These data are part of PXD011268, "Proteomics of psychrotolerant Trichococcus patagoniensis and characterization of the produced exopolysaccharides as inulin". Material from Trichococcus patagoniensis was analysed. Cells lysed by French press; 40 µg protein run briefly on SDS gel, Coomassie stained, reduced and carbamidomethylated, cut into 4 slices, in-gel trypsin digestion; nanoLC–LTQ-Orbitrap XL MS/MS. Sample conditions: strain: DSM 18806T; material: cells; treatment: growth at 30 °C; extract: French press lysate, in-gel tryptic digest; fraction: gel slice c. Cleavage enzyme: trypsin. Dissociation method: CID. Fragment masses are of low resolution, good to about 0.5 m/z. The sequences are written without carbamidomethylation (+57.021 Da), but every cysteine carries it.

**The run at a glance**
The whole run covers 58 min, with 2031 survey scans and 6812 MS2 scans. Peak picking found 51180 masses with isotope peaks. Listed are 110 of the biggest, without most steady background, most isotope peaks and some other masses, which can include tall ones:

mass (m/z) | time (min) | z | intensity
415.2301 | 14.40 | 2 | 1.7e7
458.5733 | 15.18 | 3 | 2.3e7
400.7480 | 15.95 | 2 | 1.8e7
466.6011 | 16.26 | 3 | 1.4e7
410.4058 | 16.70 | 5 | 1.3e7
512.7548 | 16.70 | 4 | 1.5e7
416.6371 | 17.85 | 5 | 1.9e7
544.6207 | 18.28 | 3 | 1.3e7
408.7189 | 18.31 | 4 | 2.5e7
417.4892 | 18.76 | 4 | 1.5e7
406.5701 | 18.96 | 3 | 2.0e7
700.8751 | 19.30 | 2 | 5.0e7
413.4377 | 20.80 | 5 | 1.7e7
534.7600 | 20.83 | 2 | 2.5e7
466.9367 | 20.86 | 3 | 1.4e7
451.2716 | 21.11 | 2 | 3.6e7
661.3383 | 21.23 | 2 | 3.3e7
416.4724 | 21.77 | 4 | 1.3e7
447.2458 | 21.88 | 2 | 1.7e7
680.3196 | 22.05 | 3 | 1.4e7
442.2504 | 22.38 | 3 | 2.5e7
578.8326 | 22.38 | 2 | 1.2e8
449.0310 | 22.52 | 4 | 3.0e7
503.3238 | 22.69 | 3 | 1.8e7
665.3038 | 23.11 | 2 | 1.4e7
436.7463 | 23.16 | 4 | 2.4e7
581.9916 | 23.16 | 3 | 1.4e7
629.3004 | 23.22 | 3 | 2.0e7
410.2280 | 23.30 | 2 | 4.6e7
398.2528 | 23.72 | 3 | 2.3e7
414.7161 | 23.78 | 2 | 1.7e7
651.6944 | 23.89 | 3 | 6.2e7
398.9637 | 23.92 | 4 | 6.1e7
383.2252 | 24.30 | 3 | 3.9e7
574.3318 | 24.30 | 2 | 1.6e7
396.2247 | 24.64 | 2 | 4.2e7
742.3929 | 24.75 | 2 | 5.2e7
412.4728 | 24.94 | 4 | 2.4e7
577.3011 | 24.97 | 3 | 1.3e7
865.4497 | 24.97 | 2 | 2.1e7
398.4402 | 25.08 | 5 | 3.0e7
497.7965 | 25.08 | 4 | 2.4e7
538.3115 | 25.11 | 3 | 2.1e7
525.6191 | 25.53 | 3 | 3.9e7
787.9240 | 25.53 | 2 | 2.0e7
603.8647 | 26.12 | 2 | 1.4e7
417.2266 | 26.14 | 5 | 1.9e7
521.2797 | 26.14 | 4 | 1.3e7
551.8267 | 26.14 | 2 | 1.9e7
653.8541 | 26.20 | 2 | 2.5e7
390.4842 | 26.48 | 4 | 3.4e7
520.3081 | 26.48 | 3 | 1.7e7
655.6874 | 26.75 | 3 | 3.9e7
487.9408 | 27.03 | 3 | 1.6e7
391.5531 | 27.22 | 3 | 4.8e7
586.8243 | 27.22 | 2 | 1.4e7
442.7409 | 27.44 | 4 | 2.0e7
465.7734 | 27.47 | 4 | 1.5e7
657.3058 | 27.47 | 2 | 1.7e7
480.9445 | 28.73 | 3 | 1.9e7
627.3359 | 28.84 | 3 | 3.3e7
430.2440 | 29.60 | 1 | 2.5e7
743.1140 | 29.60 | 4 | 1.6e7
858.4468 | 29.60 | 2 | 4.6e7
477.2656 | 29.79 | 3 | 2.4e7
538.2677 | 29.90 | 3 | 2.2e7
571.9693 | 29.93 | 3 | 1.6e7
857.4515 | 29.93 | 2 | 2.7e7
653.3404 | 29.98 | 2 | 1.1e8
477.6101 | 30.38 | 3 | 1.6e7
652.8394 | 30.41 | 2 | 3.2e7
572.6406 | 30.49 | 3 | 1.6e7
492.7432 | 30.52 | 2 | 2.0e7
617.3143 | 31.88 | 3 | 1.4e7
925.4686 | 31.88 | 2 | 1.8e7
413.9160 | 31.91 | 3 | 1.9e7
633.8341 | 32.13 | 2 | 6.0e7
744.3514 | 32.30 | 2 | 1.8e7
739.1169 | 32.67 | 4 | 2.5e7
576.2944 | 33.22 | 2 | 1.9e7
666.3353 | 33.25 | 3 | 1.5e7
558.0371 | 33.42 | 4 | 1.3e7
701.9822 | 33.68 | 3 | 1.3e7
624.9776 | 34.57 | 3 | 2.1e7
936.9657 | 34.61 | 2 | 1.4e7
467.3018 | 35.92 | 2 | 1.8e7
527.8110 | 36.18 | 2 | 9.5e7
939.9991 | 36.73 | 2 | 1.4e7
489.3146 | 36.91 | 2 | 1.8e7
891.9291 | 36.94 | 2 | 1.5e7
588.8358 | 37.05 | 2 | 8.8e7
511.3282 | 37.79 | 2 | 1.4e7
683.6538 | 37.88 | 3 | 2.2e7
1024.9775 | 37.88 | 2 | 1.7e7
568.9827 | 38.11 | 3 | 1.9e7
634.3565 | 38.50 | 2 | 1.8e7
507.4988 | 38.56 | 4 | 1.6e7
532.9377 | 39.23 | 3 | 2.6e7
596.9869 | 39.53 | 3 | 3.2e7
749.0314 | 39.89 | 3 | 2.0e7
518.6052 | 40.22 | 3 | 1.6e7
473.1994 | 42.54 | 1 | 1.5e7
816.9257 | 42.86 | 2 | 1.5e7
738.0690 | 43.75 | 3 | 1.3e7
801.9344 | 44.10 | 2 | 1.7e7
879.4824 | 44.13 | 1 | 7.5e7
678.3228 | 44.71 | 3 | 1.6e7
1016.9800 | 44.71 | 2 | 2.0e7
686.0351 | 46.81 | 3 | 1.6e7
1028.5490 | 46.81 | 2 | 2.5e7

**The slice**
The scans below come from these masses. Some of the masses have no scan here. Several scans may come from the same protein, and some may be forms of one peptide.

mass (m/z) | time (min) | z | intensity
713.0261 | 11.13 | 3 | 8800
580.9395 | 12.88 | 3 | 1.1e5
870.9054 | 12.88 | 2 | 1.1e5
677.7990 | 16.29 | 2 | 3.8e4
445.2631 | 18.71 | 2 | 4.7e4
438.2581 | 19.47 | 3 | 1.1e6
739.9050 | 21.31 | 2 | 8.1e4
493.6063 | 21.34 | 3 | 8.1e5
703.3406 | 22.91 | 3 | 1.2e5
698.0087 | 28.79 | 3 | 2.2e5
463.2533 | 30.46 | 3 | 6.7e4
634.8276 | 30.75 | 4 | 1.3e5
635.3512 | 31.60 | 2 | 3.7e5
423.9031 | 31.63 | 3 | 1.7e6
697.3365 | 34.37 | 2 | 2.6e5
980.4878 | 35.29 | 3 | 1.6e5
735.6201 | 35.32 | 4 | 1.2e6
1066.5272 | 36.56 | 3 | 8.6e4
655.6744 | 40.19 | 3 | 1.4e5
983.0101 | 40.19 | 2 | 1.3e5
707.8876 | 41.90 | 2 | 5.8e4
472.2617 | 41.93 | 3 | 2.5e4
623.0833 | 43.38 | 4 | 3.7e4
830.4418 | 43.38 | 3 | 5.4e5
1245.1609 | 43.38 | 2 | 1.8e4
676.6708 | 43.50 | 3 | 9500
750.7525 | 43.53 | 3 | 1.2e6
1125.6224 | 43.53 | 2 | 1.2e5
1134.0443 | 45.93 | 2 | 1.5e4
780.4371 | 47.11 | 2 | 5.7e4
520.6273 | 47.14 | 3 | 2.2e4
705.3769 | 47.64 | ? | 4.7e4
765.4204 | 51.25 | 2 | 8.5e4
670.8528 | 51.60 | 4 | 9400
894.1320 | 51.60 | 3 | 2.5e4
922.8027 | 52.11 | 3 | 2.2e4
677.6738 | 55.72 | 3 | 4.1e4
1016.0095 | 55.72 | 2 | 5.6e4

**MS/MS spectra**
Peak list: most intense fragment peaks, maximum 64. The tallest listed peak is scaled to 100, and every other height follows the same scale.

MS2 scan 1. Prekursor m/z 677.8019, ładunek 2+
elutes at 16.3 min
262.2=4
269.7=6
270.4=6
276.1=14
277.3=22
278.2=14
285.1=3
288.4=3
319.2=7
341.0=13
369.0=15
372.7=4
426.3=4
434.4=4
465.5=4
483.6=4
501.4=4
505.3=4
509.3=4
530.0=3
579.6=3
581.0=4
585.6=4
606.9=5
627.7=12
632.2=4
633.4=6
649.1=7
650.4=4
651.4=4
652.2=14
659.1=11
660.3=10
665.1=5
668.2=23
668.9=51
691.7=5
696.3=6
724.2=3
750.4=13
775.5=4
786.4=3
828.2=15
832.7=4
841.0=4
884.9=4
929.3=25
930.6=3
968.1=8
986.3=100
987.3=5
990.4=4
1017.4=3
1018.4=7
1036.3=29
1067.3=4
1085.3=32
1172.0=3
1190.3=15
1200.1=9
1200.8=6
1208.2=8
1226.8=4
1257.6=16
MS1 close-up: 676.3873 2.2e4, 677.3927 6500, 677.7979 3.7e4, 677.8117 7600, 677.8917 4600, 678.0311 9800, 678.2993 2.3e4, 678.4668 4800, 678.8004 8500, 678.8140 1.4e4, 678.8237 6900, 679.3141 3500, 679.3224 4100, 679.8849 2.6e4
Assignment: PGDVGTCYADATK
Est. probability: 99%
Assignments: y3 at 319.2, a4 at 341.0, b4 at 369.0, a7 at 659.1, y6 at 668.2, p-H2O++ at 668.9, y7 at 828.2, y8 at 929.3, y9 at 986.3, y9 M+1 at 987.3, b10 at 1036.3, y10-H2O at 1067.3, y10 at 1085.3, b12-H2O at 1190.3, b12 at 1208.2

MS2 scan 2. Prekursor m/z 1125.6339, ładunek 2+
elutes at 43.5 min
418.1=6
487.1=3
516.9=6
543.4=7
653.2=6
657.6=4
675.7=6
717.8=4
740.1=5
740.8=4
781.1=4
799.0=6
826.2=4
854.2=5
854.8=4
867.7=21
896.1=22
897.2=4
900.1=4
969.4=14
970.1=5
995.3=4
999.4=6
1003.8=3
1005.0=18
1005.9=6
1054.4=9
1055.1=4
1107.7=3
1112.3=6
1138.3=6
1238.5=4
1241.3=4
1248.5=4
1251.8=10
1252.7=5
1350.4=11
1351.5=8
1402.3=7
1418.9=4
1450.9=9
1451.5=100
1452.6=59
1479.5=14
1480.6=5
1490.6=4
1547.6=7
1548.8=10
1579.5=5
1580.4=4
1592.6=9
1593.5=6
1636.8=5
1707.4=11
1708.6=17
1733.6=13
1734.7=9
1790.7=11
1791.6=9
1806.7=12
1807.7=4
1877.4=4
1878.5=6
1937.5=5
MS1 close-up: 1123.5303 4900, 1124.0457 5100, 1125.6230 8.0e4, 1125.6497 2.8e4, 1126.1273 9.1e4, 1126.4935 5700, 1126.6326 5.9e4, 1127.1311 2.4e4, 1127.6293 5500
Assignment: AAVAFGPGKPLEIVEIDVAEPK
Est. probability: 99%
Assignments: b6 at 516.9, b8-H2O at 653.2, b9-H2O at 781.1, b9 at 799.0, y16++ at 867.7, b10 at 896.1, b10 M+1 at 897.2, y8 at 900.1, y18++ at 969.4, y9 at 999.4, y19++ at 1005.0, y20++ at 1054.4, y10 at 1112.3, b12 at 1138.3, y11 at 1241.3, b14 at 1350.4, b14 M+1 at 1351.5, y13 at 1451.5, y13 M+1 at 1452.6, b15 at 1479.5, b15 M+1 at 1480.6, y14 at 1579.5, y14 M+1 at 1580.4, b16 at 1592.6, b16 M+1 at 1593.5, y15 at 1636.8, y16 at 1733.6, y16 M+1 at 1734.7, y17 at 1790.7, y17 M+1 at 1791.6, b18 at 1806.7, b18 M+1 at 1807.7

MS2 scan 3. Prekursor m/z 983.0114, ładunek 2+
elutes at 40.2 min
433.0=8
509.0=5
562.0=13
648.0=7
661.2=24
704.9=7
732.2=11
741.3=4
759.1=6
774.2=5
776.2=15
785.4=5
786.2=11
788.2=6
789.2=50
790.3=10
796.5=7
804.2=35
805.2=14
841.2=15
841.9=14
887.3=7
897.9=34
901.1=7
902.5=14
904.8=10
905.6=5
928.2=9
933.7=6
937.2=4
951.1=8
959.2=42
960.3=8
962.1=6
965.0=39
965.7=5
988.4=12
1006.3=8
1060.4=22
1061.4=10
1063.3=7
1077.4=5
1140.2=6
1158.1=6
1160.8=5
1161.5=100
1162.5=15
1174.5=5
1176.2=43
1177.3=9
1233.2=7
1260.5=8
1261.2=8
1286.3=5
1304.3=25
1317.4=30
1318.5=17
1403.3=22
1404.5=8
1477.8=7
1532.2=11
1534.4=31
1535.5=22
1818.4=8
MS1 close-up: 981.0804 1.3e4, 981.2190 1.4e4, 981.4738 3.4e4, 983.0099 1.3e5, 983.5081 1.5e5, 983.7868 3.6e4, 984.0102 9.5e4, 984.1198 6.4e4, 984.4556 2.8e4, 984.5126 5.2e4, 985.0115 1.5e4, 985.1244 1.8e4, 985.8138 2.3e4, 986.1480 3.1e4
Assignment: VALFGCGVTTGLGAVENTAK
Est. probability: 99%
Assignments: y4 at 433.0, y5 at 562.0, b6 at 648.0, y6 at 661.2, b7 at 704.9, y7 at 732.2, a8 at 776.2, b8-H2O at 786.2, y8 at 789.2, y8 M+1 at 790.3, b8 at 804.2, b8 M+1 at 805.2, y17++ at 841.2, b9-H2O at 887.3, y18++ at 897.9, y9 at 902.5, y10 at 959.2, y10 M+1 at 960.3, b10-H2O at 988.4, b10 at 1006.3, y11 at 1060.4, y11 M+1 at 1061.4, b11 at 1063.3, y12 at 1161.5, y12 M+1 at 1162.5, b12 at 1176.2, b12 M+1 at 1177.3, b13 at 1233.2, y13 at 1260.5, b14-H2O at 1286.3, b14 at 1304.3, y14 at 1317.4, y14 M+1 at 1318.5, b15 at 1403.3, b15 M+1 at 1404.5, y16 at 1534.4, y16 M+1 at 1535.5

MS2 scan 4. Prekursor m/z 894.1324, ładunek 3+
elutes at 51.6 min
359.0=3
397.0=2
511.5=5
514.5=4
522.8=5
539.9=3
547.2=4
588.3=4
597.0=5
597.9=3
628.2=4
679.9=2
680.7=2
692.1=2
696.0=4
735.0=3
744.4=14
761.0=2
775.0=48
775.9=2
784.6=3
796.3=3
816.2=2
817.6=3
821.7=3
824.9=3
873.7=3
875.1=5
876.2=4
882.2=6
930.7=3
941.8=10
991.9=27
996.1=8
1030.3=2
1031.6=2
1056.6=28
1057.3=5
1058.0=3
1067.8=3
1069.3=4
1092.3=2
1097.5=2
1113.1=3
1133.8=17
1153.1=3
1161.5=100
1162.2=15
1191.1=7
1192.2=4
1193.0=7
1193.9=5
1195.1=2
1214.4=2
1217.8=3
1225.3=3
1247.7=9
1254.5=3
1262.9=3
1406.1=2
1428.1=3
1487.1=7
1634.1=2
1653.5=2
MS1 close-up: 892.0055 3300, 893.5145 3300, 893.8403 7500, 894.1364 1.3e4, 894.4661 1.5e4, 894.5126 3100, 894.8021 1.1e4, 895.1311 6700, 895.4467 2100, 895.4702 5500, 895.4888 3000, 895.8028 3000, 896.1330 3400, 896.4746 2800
Assignment: ETQPIETTGELVEIIKDCIPAPAR
Est. probability: 99%
Assignments: y5 at 511.5, y12++ at 692.1, y21+++ at 775.0, y7 at 784.6, y17++ at 941.8, y18++ at 991.9, y19++ at 1056.6, y20++ at 1113.1, b20++ at 1133.8, y21++ at 1161.5

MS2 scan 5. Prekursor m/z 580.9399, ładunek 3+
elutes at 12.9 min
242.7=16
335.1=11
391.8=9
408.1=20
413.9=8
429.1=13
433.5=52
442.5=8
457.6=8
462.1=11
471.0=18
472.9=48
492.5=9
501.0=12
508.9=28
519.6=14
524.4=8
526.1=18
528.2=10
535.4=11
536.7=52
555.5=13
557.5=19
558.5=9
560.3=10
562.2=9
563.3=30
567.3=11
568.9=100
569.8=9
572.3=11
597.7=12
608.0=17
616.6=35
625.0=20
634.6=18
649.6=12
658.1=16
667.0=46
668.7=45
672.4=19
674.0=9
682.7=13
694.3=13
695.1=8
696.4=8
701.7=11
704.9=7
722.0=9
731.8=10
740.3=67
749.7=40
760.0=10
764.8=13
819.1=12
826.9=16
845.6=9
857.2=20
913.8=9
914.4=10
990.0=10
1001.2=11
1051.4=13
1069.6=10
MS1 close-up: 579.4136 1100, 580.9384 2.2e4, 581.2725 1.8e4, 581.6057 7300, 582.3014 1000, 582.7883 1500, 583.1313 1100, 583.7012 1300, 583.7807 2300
Assignment: NQTEPVASGGQYTSSSK
Est. probability: 99%
Assignments: y4 at 408.1, b8++ at 413.9, y8++ at 429.1, b9-H2O++ at 433.5, b9++ at 442.5, y9++ at 457.6, b10++ at 471.0, b4 at 472.9, y10++ at 501.0, y5 at 508.9, y11++ at 536.7, b12++ at 616.6, y13++ at 634.6, b13++ at 667.0, b7 at 740.3, y15++ at 749.7, y8 at 857.2, y9 at 914.4, y10 at 1001.2

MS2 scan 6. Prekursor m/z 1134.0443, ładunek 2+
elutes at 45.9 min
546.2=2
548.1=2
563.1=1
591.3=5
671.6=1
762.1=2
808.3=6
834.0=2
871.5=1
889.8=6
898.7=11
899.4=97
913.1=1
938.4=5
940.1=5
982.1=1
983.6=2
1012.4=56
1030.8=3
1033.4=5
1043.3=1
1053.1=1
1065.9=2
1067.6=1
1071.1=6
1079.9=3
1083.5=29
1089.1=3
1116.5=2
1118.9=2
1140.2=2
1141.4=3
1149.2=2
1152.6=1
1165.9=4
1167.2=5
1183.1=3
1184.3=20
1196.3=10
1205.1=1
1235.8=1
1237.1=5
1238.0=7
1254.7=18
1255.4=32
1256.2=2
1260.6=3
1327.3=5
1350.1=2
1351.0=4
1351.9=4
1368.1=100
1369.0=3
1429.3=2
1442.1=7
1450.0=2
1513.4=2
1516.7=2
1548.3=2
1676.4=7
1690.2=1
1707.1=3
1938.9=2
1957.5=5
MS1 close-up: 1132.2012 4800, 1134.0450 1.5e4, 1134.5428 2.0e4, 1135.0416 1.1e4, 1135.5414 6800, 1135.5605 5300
Assignment: NVDYVYADMLALPNQSYYK
Est. probability: 99%
Assignments: y7 at 899.4, b8 at 940.1, y8 at 1012.4, b9 at 1071.1, y9 at 1083.5, b10-NH3 at 1167.2, b10 at 1184.3, y10 at 1196.3, b11 at 1255.4, b11 M+1 at 1256.2, y11 at 1327.3, y14 at 1676.4, b17 at 1957.5

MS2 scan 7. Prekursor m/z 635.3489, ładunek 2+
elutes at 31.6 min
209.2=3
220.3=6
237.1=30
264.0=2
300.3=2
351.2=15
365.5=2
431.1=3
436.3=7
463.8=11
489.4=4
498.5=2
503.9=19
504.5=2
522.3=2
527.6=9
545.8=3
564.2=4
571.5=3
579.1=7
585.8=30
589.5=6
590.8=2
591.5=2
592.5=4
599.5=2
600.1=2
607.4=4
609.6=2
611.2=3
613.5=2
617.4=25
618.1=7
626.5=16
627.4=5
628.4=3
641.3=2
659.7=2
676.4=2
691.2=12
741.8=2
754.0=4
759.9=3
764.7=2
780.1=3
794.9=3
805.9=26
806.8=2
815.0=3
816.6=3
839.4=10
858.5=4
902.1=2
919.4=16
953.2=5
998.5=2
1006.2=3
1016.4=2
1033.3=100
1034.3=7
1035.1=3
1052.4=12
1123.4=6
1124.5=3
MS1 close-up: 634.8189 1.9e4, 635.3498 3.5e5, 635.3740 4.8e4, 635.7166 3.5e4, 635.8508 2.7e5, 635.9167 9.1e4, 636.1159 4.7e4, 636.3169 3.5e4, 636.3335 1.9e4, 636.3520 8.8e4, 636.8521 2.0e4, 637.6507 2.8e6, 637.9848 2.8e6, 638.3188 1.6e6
Assignment: VHNIDFLNVAK
Est. probability: 99%
Assignments: b2 at 237.1, b3 at 351.2, y4 at 431.1, b4 at 463.8, b5 at 579.1, y10++ at 585.8, y6 at 691.2, b7 at 839.4, y8 at 919.4, b8 at 953.2, y9 at 1033.3, b9 at 1052.4, b10 at 1123.4, b10 M+1 at 1124.5

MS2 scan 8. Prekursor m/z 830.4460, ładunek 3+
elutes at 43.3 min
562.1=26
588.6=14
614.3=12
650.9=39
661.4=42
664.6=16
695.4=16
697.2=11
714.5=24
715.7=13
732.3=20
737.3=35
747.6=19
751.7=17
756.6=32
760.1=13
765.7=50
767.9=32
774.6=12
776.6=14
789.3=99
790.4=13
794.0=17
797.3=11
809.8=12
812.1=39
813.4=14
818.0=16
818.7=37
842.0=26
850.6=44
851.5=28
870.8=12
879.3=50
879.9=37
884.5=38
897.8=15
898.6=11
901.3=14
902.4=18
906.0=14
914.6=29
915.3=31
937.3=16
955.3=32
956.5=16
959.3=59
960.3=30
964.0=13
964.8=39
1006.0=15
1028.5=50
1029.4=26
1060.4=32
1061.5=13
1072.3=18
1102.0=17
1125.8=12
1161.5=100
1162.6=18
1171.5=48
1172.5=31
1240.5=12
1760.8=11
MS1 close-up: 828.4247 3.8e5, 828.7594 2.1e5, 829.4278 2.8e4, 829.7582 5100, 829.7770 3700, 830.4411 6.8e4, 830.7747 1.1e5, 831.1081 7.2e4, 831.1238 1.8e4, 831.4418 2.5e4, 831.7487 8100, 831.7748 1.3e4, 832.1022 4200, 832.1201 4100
Relative to scan 3, the neutral mass is about 524.31 Da heavier. Shared peaks include that scan's y6, y7, y8, y9, y10, y11, y12 and y18++.
Assignment: APLDKVALFGCGVTTGLGAVENTAK
Est. probability: 99%
Assignments: y5 at 562.1, y6 at 661.4, b13++ at 664.6, b7 at 695.4, y7 at 732.3, b15++ at 765.7, y16++ at 767.9, y23+++ at 774.6, y8 at 789.3, y8 M+1 at 790.4, b17++ at 850.6, b18++ at 879.3, y18++ at 897.8, y9 at 902.4, b19-H2O++ at 906.0, b19++ at 915.3, b9-H2O at 937.3, y10 at 959.3, y10 M+1 at 960.3, b20++ at 964.8, y11 at 1060.4, y11 M+1 at 1061.5, y12 at 1161.5, y12 M+1 at 1162.6

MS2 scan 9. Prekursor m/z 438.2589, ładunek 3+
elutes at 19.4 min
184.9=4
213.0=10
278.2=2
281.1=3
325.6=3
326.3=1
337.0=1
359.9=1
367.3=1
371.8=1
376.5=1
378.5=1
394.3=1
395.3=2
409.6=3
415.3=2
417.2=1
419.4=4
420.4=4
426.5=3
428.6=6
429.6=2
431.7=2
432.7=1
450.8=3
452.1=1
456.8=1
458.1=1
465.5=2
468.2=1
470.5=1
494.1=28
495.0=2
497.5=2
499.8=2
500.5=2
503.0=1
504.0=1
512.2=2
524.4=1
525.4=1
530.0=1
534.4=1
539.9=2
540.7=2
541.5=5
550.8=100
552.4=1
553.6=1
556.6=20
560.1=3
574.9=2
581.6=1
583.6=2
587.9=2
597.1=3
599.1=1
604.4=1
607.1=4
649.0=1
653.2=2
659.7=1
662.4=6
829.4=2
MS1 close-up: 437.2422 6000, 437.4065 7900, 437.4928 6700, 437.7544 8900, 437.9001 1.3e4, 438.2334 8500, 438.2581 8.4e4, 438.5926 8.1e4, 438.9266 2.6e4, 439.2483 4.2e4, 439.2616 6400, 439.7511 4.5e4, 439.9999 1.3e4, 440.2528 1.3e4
Assignment: none found

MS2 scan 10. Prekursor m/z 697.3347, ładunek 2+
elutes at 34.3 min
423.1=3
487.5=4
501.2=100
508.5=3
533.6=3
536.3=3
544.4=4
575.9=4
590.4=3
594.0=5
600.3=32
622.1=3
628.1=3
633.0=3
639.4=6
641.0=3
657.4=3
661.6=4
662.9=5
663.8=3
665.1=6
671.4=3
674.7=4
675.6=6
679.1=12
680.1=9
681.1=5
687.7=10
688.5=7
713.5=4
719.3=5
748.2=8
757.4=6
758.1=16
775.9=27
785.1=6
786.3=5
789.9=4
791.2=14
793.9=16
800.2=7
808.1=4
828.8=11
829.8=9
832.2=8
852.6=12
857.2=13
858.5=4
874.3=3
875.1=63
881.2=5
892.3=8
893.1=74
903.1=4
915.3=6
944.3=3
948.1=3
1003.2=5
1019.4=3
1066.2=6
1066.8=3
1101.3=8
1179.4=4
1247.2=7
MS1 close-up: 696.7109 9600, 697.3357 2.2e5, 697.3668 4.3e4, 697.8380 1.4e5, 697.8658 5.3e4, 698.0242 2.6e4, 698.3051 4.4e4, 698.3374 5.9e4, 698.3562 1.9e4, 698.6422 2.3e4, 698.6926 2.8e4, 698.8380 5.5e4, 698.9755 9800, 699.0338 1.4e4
Assignment: EYWDSIVPEQK
Est. probability: 99%
Assignments: y4 at 501.2, b4-H2O at 575.9, b4 at 594.0, y5 at 600.3, b6 at 793.9, y7 at 800.2, b7-H2O at 875.1, b7 at 893.1, y8 at 915.3, y9 at 1101.3

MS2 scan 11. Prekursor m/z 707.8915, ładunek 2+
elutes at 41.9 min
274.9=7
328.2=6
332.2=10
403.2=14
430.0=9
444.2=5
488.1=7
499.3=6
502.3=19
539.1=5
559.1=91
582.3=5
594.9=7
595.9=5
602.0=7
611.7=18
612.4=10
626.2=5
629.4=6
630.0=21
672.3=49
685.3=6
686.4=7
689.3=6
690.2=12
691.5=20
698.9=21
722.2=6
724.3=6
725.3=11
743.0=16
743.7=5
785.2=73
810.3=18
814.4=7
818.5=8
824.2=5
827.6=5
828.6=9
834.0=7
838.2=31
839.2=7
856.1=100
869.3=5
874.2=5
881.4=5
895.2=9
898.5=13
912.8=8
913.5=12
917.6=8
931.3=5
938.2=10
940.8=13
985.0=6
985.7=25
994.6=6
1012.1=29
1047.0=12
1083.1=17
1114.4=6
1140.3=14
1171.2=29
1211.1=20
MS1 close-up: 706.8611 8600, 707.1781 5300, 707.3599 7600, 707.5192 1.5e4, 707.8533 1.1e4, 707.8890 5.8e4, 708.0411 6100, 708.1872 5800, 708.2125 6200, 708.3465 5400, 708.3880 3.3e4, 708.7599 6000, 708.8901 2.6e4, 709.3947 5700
Assignment: GWGESIIIGVAGAGK
Est. probability: 99%
Assignments: y3 at 274.9, y4 at 332.2, y5 at 403.2, b4 at 430.0, y6 at 502.3, y7 at 559.1, a6 at 602.0, b6 at 630.0, y8 at 672.3, p-H2O++ at 698.9, b7 at 743.0, y9 at 785.2, b8-H2O at 838.2, b8-H2O M+1 at 839.2, b8 at 856.1, y10-NH3 at 881.4, b9-H2O at 895.2, y10 at 898.5, b9 at 913.5, b10 at 1012.1, b11 at 1083.1, y12 at 1114.4, b12 at 1140.3, y13 at 1171.2

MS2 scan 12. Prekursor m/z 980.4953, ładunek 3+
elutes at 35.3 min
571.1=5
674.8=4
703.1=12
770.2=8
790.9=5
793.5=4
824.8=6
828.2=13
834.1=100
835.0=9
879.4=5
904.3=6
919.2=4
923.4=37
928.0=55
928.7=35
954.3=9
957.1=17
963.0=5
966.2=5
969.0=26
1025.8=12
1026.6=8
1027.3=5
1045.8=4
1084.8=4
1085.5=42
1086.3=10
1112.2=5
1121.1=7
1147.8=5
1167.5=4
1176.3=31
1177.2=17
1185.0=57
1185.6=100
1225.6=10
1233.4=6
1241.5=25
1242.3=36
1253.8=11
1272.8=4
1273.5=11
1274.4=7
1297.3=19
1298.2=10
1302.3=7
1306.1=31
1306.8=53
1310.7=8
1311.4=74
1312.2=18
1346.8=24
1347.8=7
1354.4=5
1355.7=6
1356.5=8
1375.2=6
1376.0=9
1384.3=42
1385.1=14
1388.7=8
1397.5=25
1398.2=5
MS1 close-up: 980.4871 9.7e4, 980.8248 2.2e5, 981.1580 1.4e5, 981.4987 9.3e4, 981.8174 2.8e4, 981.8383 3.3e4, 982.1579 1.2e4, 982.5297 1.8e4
Assignment: ATGVEIPYTIIDRRPGDVGTCYADATK
Est. probability: 99%
Assignments: b14++ at 793.5, y7 or y22+++ at 828.2, y15++ at 834.1, y25+++ at 923.4, b17++ at 928.0, y26+++ at 957.1, b18-NH3++ or b18-H2O++ at 969.0, y10 at 1085.5, y10 M+1 at 1086.3, y21++ at 1185.0, y22++ at 1241.5, b23++ at 1253.8, b12 at 1273.5, b12 M+1 at 1274.4, y23-H2O++ at 1297.3, y23++ at 1306.1, b24++ at 1311.4, b25++ or y24-H2O++ at 1346.8, y13 at 1354.4, y24++ at 1355.7, y25++ at 1384.3, b26++ at 1397.5

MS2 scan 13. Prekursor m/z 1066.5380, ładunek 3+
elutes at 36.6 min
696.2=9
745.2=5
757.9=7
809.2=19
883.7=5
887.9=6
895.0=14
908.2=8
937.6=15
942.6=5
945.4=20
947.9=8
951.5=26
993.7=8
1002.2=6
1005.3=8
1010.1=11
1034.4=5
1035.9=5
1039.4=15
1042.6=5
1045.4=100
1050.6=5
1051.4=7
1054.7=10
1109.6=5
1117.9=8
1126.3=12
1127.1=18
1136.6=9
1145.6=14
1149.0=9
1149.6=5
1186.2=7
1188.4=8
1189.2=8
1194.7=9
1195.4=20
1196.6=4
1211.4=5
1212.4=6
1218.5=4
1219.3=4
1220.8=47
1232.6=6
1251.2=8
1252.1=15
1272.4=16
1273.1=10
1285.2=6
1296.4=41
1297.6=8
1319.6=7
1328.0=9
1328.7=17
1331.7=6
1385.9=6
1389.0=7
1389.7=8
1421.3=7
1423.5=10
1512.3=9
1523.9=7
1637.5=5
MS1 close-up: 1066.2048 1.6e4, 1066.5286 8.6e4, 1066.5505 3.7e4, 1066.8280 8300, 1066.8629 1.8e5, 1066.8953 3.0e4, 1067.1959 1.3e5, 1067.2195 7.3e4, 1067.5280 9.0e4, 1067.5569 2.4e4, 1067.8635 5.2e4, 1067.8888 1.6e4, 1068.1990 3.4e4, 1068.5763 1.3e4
Assignment: AVGESVSKPIEYYHNNITSSLVLCDVM[Oxidation]R
Est. probability: 90%
Assignments: y5 at 696.2, y6 at 809.2, y15++ at 887.9, b16++ at 895.0, y7 at 908.2, b17++ at 951.5, y26+++ at 1010.1, b19++ at 1045.4, b21-H2O++ at 1136.6, b21++ at 1145.6, y10 at 1195.4, y10 M+1 at 1196.6, y20-H2O++ at 1211.4, y20++ at 1220.8, a12 at 1232.6, b23++ at 1252.1, y11 at 1296.4, y11 M+1 at 1297.6, y22++ at 1328.0, b24++ at 1331.7, b25++ at 1389.0, b13 at 1423.5, b27++ at 1512.3, y14 at 1637.5

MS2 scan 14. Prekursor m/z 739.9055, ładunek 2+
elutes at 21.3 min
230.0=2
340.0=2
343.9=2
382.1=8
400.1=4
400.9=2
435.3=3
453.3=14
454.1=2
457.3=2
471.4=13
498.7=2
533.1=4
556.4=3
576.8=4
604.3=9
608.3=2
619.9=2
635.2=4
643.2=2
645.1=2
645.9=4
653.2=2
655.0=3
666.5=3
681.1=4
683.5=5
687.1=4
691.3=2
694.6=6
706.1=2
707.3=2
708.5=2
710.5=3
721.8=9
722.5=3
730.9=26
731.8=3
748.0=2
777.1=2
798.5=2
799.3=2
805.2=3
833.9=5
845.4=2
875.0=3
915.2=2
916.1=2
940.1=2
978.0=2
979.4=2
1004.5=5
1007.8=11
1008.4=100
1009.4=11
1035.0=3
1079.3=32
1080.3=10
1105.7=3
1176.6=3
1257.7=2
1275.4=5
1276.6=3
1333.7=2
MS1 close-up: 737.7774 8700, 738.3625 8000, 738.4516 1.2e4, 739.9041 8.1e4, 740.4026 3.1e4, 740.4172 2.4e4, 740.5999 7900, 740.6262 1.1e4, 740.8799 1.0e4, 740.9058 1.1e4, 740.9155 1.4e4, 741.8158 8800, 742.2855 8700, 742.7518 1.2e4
Assignment: IGTKAPLYCTAVGK
Est. probability: 99%
Assignments: b4-H2O at 382.1, b4 at 400.1, b5-H2O at 453.3, b5 at 471.4, y11++ at 604.3, y6 at 635.2, b7 at 681.1, p-H2O++ at 730.9, b9 at 1004.5, y9 at 1008.4, y9 M+1 at 1009.4, y10 at 1079.3, y10 M+1 at 1080.3, b11 at 1176.6, b12 at 1275.4

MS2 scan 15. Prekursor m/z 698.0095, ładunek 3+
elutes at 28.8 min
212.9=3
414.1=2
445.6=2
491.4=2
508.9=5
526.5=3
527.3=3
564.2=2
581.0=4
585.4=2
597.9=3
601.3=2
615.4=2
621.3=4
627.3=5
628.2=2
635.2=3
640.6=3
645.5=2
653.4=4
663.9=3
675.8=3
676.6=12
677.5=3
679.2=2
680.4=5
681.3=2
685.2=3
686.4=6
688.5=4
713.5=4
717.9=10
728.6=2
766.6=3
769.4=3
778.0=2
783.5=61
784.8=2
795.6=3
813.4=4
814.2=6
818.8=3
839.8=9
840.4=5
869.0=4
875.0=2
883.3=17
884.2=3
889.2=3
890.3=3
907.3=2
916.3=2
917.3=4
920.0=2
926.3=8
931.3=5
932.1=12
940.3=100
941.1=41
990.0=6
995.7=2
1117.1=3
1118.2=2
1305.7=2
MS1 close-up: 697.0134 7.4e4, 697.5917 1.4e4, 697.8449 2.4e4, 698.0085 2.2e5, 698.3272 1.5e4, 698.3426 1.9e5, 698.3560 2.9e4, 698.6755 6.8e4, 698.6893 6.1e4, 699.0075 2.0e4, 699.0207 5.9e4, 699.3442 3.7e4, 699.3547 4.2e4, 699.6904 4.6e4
Assignment: LVNSLMENGYIDRNPDNK
Est. probability: 90%
Assignments: b5 at 527.3, y11++ at 653.4, y12++ at 717.9, b7-H2O at 769.4, y13++ at 783.5, y14++ at 839.8, y15++ or b8-H2O at 883.3, y16++ at 940.3, y17++ at 990.0, y11 at 1305.7

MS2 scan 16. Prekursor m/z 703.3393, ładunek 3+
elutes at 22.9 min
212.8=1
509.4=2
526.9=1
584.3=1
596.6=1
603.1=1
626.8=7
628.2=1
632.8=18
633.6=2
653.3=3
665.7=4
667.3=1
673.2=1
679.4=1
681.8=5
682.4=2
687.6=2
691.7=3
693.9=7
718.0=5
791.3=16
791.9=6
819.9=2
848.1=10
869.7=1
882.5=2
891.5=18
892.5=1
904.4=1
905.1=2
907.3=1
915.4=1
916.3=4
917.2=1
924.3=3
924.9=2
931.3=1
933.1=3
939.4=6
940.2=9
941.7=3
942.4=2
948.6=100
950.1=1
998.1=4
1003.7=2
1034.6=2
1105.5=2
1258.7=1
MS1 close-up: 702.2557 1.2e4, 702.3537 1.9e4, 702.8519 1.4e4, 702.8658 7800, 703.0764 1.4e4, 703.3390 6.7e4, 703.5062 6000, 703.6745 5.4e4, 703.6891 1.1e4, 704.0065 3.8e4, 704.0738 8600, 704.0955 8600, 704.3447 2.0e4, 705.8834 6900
Against scan 15, the neutral mass is about 15.99 Da heavier. The peaks in common include scan 15's y11++ and y12++. Moved by the same mass, divided by the ion's charge: scan 15's y13++ to 791.3, y14++ to 848.1, y16++ to 948.6, y17++ to 998.1.
Assignment: LVNSLM[Oxidation]ENGYIDRNPDNK
Est. probability: 99%
Assignments: y16+++ at 632.8, y11++ at 653.3, y17+++ at 665.7, y12++ at 718.0, y13++ at 791.3, y14++ at 848.1, y15++ at 891.5, b16++ at 924.3, y16-H2O++ at 939.4, y16-NH3++ at 940.2, y16++ at 948.6, y17++ at 998.1

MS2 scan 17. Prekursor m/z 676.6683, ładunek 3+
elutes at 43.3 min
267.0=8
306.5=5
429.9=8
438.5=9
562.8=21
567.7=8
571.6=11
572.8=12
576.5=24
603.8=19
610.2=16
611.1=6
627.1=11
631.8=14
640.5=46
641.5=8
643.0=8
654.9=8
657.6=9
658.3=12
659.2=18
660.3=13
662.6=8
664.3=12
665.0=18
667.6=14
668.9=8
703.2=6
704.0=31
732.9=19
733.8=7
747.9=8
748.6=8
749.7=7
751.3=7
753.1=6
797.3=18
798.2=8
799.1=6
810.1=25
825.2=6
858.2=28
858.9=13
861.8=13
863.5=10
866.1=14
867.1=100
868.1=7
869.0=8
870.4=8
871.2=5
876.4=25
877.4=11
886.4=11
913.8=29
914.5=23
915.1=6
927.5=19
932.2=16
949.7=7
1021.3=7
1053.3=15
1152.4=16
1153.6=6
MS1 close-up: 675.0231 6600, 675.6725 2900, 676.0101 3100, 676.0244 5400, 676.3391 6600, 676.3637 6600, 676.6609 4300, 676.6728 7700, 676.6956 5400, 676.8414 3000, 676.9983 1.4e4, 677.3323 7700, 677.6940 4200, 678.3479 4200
Assignment: MSGIHWIDLVQANQEMR
Est. probability: 99%
Assignments: y7++ at 438.5, b10-H2O++ at 567.7, b10++ at 576.5, b11-H2O++ at 631.8, b11++ at 640.5, y11++ or y5-H2O at 659.2, b14++ or a7 at 797.3, b7 at 825.2, y7-H2O at 858.2, b15++ at 861.8, y7 at 876.4, y7 M+1 at 877.4, b16++ at 927.5, b9 at 1053.3, b10 at 1152.4

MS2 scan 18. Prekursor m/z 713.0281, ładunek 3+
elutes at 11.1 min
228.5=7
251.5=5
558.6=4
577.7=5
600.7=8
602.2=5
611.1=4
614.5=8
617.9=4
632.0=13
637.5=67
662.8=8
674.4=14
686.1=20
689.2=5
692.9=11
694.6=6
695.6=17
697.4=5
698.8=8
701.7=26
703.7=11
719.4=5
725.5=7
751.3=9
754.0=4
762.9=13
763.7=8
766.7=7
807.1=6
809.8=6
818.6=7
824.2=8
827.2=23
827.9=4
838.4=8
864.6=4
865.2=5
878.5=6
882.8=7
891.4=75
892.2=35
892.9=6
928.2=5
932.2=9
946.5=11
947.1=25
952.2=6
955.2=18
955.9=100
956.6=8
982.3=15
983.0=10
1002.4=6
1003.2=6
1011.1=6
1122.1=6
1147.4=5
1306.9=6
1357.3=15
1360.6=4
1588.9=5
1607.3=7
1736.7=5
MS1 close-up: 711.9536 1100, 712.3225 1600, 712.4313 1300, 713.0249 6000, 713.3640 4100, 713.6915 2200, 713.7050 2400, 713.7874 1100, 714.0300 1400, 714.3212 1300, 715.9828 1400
Assignment: VQKEESNTSTSTKVQSIDR
Est. probability: 99%
Assignments: b5 at 614.5, y17+++ at 637.5, b13-H2O++ at 701.7, b14-H2O++ at 751.3, b15++ at 824.2, y15++ at 827.2, y16++ at 891.4, y8 at 946.5, y17++ at 955.9, b18++ at 982.3

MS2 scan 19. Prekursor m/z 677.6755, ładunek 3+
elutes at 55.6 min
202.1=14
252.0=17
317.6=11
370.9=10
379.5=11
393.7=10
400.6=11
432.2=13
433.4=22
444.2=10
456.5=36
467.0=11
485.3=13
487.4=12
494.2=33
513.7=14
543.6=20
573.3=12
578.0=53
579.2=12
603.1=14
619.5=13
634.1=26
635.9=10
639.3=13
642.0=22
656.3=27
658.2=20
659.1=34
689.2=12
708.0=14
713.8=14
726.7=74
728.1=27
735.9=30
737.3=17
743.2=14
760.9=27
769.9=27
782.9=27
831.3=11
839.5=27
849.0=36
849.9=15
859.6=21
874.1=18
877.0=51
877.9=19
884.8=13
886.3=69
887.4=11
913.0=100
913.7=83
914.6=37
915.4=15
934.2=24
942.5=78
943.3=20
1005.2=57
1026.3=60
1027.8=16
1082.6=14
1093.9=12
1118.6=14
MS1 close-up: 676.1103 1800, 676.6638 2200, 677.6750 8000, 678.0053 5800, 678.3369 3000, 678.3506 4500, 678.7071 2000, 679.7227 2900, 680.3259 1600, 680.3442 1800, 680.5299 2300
Assignment: IAVNDELSAIEDSIEDGLK
Est. probability: 99%
Assignments: b10++ at 513.7, b11++ at 578.0, b12++ at 635.9, b6 at 642.0, b14-H2O++ at 726.7, b14++ at 735.9, y7-H2O at 743.2, y16++ at 874.1, b17++ at 886.3, b9 at 913.0, b18++ at 942.5, y9 at 1005.2, b10 at 1026.3

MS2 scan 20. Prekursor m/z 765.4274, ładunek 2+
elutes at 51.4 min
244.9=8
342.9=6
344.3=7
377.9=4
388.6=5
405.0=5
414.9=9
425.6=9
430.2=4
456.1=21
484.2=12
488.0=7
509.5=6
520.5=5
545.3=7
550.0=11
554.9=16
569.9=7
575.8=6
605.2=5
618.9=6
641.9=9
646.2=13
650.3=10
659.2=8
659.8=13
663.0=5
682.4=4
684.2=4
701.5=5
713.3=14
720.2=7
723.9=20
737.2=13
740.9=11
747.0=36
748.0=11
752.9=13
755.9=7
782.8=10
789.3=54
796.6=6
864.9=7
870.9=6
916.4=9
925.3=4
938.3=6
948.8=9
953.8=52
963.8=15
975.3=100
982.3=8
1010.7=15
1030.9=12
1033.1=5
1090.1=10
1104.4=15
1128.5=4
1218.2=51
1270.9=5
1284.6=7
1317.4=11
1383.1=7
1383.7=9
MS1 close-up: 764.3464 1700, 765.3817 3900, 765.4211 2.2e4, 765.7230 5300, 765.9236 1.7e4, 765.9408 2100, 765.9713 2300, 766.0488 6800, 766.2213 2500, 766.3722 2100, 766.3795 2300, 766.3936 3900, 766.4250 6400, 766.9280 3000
Assignment: VIVNEWPFGELVK
Est. probability: 99%
Assignments: y4 at 488.0, y5 at 545.3, b5 at 554.9, y11-H2O++ at 650.3, y11++ at 659.2, b6 at 740.9, y7 at 789.3, y8 at 975.3, y9 at 1104.4, y10 at 1218.2, b11 at 1284.6, y11 at 1317.4, b12 at 1383.7

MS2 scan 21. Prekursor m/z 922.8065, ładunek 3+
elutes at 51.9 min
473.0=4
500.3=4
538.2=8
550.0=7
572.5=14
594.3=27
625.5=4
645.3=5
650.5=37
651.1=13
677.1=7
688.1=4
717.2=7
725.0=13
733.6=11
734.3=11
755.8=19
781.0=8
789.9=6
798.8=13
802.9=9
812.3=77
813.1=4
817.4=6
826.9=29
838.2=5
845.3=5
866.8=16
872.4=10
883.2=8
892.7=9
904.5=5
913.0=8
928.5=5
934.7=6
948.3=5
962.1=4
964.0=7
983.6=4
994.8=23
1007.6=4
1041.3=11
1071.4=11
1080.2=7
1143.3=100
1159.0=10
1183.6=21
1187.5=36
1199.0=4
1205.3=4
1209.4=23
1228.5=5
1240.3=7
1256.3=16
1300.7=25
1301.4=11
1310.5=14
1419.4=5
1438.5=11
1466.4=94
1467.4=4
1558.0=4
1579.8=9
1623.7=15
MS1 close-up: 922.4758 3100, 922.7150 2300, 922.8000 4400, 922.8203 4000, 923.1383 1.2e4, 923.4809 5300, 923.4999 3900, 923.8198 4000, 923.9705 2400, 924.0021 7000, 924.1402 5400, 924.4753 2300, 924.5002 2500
Assignment: EASSKEESLLLLPILPEEYEADYK
Est. probability: 90%
Assignments: y9++ at 572.5, b11++ at 594.3, b12++ at 650.5, y12++ at 733.6, b14++ at 755.8, b15++ at 812.3, y17-NH3++ or y17-H2O++ at 994.8, b19++ at 1071.4, y9 at 1143.3, b11 at 1187.5, y21++ at 1240.3, y10 at 1256.3, b12 at 1300.7, y12 at 1466.4, y12 M+1 at 1467.4, y13 at 1579.8, b15 at 1623.7

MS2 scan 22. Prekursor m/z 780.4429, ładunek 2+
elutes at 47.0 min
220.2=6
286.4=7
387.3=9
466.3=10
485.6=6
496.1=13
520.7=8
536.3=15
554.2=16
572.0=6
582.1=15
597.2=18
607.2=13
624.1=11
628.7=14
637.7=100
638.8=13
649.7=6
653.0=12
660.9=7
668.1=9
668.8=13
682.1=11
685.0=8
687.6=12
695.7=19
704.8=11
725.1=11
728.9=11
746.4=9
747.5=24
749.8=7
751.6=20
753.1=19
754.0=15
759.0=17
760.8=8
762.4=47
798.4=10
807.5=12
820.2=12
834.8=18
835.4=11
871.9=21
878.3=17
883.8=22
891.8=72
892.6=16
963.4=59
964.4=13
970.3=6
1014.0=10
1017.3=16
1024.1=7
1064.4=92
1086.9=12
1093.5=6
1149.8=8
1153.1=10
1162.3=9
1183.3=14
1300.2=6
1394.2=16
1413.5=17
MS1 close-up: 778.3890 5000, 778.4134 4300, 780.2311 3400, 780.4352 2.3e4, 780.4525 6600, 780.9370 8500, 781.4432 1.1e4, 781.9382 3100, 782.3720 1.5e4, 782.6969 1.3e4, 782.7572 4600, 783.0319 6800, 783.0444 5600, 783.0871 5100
Assignment: LGDPLTAGGIEYILK
Est. probability: 99%
Assignments: b5 at 496.1, y4 at 536.3, b6 at 597.2, y12++ at 637.7, b8 at 725.1, y7 at 835.4, y9 at 963.4, y9 M+1 at 964.4, y10 at 1064.4, b14 at 1413.5

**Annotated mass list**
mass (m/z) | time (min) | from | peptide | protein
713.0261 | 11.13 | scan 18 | VQKEESNTSTSTKVQSIDR | Glycerol operon regulatory protein (A0A2T5IPE4)
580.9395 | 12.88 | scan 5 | NQTEPVASGGQYTSSSK | ATP phosphoribosyltransferase regulatory subunit (A0A2T5IDA1)
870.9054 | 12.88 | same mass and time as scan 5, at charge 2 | NQTEPVASGGQYTSSSK | ATP phosphoribosyltransferase regulatory subunit (A0A2T5IDA1)
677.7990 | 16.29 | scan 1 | PGDVGTCYADATK | UDP-glucose 4-epimerase (A0A2T5IQG9)
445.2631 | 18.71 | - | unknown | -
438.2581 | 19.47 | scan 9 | unknown | -
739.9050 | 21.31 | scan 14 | IGTKAPLYCTAVGK | Glycerol operon regulatory protein (A0A2T5IPE4)
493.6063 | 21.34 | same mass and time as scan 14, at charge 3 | IGTKAPLYCTAVGK | Glycerol operon regulatory protein (A0A2T5IPE4)
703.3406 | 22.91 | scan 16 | LVNSLM[Oxidation]ENGYIDRNPDNK | Glycerol operon regulatory protein (A0A2T5IPE4)
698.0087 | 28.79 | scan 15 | LVNSLMENGYIDRNPDNK | Glycerol operon regulatory protein (A0A2T5IPE4)
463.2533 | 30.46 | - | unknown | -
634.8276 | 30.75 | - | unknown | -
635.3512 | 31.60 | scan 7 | VHNIDFLNVAK | Glycerol operon regulatory protein (A0A2T5IPE4)
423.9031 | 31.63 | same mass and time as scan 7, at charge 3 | VHNIDFLNVAK | Glycerol operon regulatory protein (A0A2T5IPE4)
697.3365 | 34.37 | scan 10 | EYWDSIVPEQK | Glycerol operon regulatory protein (A0A2T5IPE4)
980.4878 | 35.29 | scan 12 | ATGVEIPYTIIDRRPGDVGTCYADATK | UDP-glucose 4-epimerase (A0A2T5IQG9)
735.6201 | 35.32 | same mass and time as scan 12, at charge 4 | ATGVEIPYTIIDRRPGDVGTCYADATK | UDP-glucose 4-epimerase (A0A2T5IQG9)
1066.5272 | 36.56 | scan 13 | AVGESVSKPIEYYHNNITSSLVLCDVM[Oxidation]R | UDP-glucose 4-epimerase (A0A2T5IQG9)
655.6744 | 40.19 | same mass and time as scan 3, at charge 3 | VALFGCGVTTGLGAVENTAK | S-(hydroxymethyl)glutathione dehydrogenase (A0A2T5INK7)
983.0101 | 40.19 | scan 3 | VALFGCGVTTGLGAVENTAK | S-(hydroxymethyl)glutathione dehydrogenase (A0A2T5INK7)
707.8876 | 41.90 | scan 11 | GWGESIIIGVAGAGK | S-(hydroxymethyl)glutathione dehydrogenase (A0A2T5INK7)
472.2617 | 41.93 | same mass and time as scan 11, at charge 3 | GWGESIIIGVAGAGK | S-(hydroxymethyl)glutathione dehydrogenase (A0A2T5INK7)
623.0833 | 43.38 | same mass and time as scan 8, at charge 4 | APLDKVALFGCGVTTGLGAVENTAK | S-(hydroxymethyl)glutathione dehydrogenase (A0A2T5INK7)
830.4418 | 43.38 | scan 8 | APLDKVALFGCGVTTGLGAVENTAK | S-(hydroxymethyl)glutathione dehydrogenase (A0A2T5INK7)
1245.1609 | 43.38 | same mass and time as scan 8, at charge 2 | APLDKVALFGCGVTTGLGAVENTAK | S-(hydroxymethyl)glutathione dehydrogenase (A0A2T5INK7)
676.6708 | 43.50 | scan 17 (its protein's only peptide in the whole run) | MSGIHWIDLVQANQEMR | miaA (rests on one peptide)
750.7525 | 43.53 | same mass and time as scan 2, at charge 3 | AAVAFGPGKPLEIVEIDVAEPK | S-(hydroxymethyl)glutathione dehydrogenase (A0A2T5INK7)
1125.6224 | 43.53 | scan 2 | AAVAFGPGKPLEIVEIDVAEPK | S-(hydroxymethyl)glutathione dehydrogenase (A0A2T5INK7)
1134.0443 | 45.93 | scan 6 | NVDYVYADMLALPNQSYYK | ATP phosphoribosyltransferase regulatory subunit (A0A2T5IDA1)
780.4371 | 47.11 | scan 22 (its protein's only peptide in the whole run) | LGDPLTAGGIEYILK | xerC (rests on one peptide)
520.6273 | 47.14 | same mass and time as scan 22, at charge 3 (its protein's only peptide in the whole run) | LGDPLTAGGIEYILK | xerC (rests on one peptide)
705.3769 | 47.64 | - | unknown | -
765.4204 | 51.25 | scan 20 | VIVNEWPFGELVK | rsmH
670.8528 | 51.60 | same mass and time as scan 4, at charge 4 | ETQPIETTGELVEIIKDCIPAPAR | rsmH
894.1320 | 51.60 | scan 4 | ETQPIETTGELVEIIKDCIPAPAR | rsmH
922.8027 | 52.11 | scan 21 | EASSKEESLLLLPILPEEYEADYK | rsmH
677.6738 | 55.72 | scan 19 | IAVNDELSAIEDSIEDGLK | rsmH
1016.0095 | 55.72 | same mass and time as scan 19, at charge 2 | IAVNDELSAIEDSIEDGLK | rsmH

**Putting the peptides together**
- Scans 1, 12 and 13: 3 peptides of UDP-glucose 4-epimerase (C8U37_102143, A0A2T5IQG9). These scans cover residues 85-112 and 278-304 of its 337 residues.
- Scans 2, 3, 8 and 11: 4 peptides of S-(hydroxymethyl)glutathione dehydrogenase (C8U37_10426, A0A2T5INK7). These scans cover residues 5-26, 159-183 and 280-294 of its 371 residues.
- Scans 4, 19, 20 and 21: 4 peptides of Ribosomal RNA small subunit methyltransferase H (rsmH, A0A2T5IR35). These scans cover residues 141-153, 176-199, 215-233 and 260-283 of its 316 residues.
- Scans 5 and 6: 2 peptides of ATP phosphoribosyltransferase regulatory subunit (C8U37_12037, A0A2T5IDA1). These scans cover residues 220-238 and 248-264 of its 272 residues.
- Scans 7, 10, 14, 15, 16 and 18: 5 peptides of Glycerol operon regulatory protein (C8U37_10381, A0A2T5IPE4). These scans cover residues 2-20, 53-70, 86-96, 138-151 and 164-174 of its 259 residues.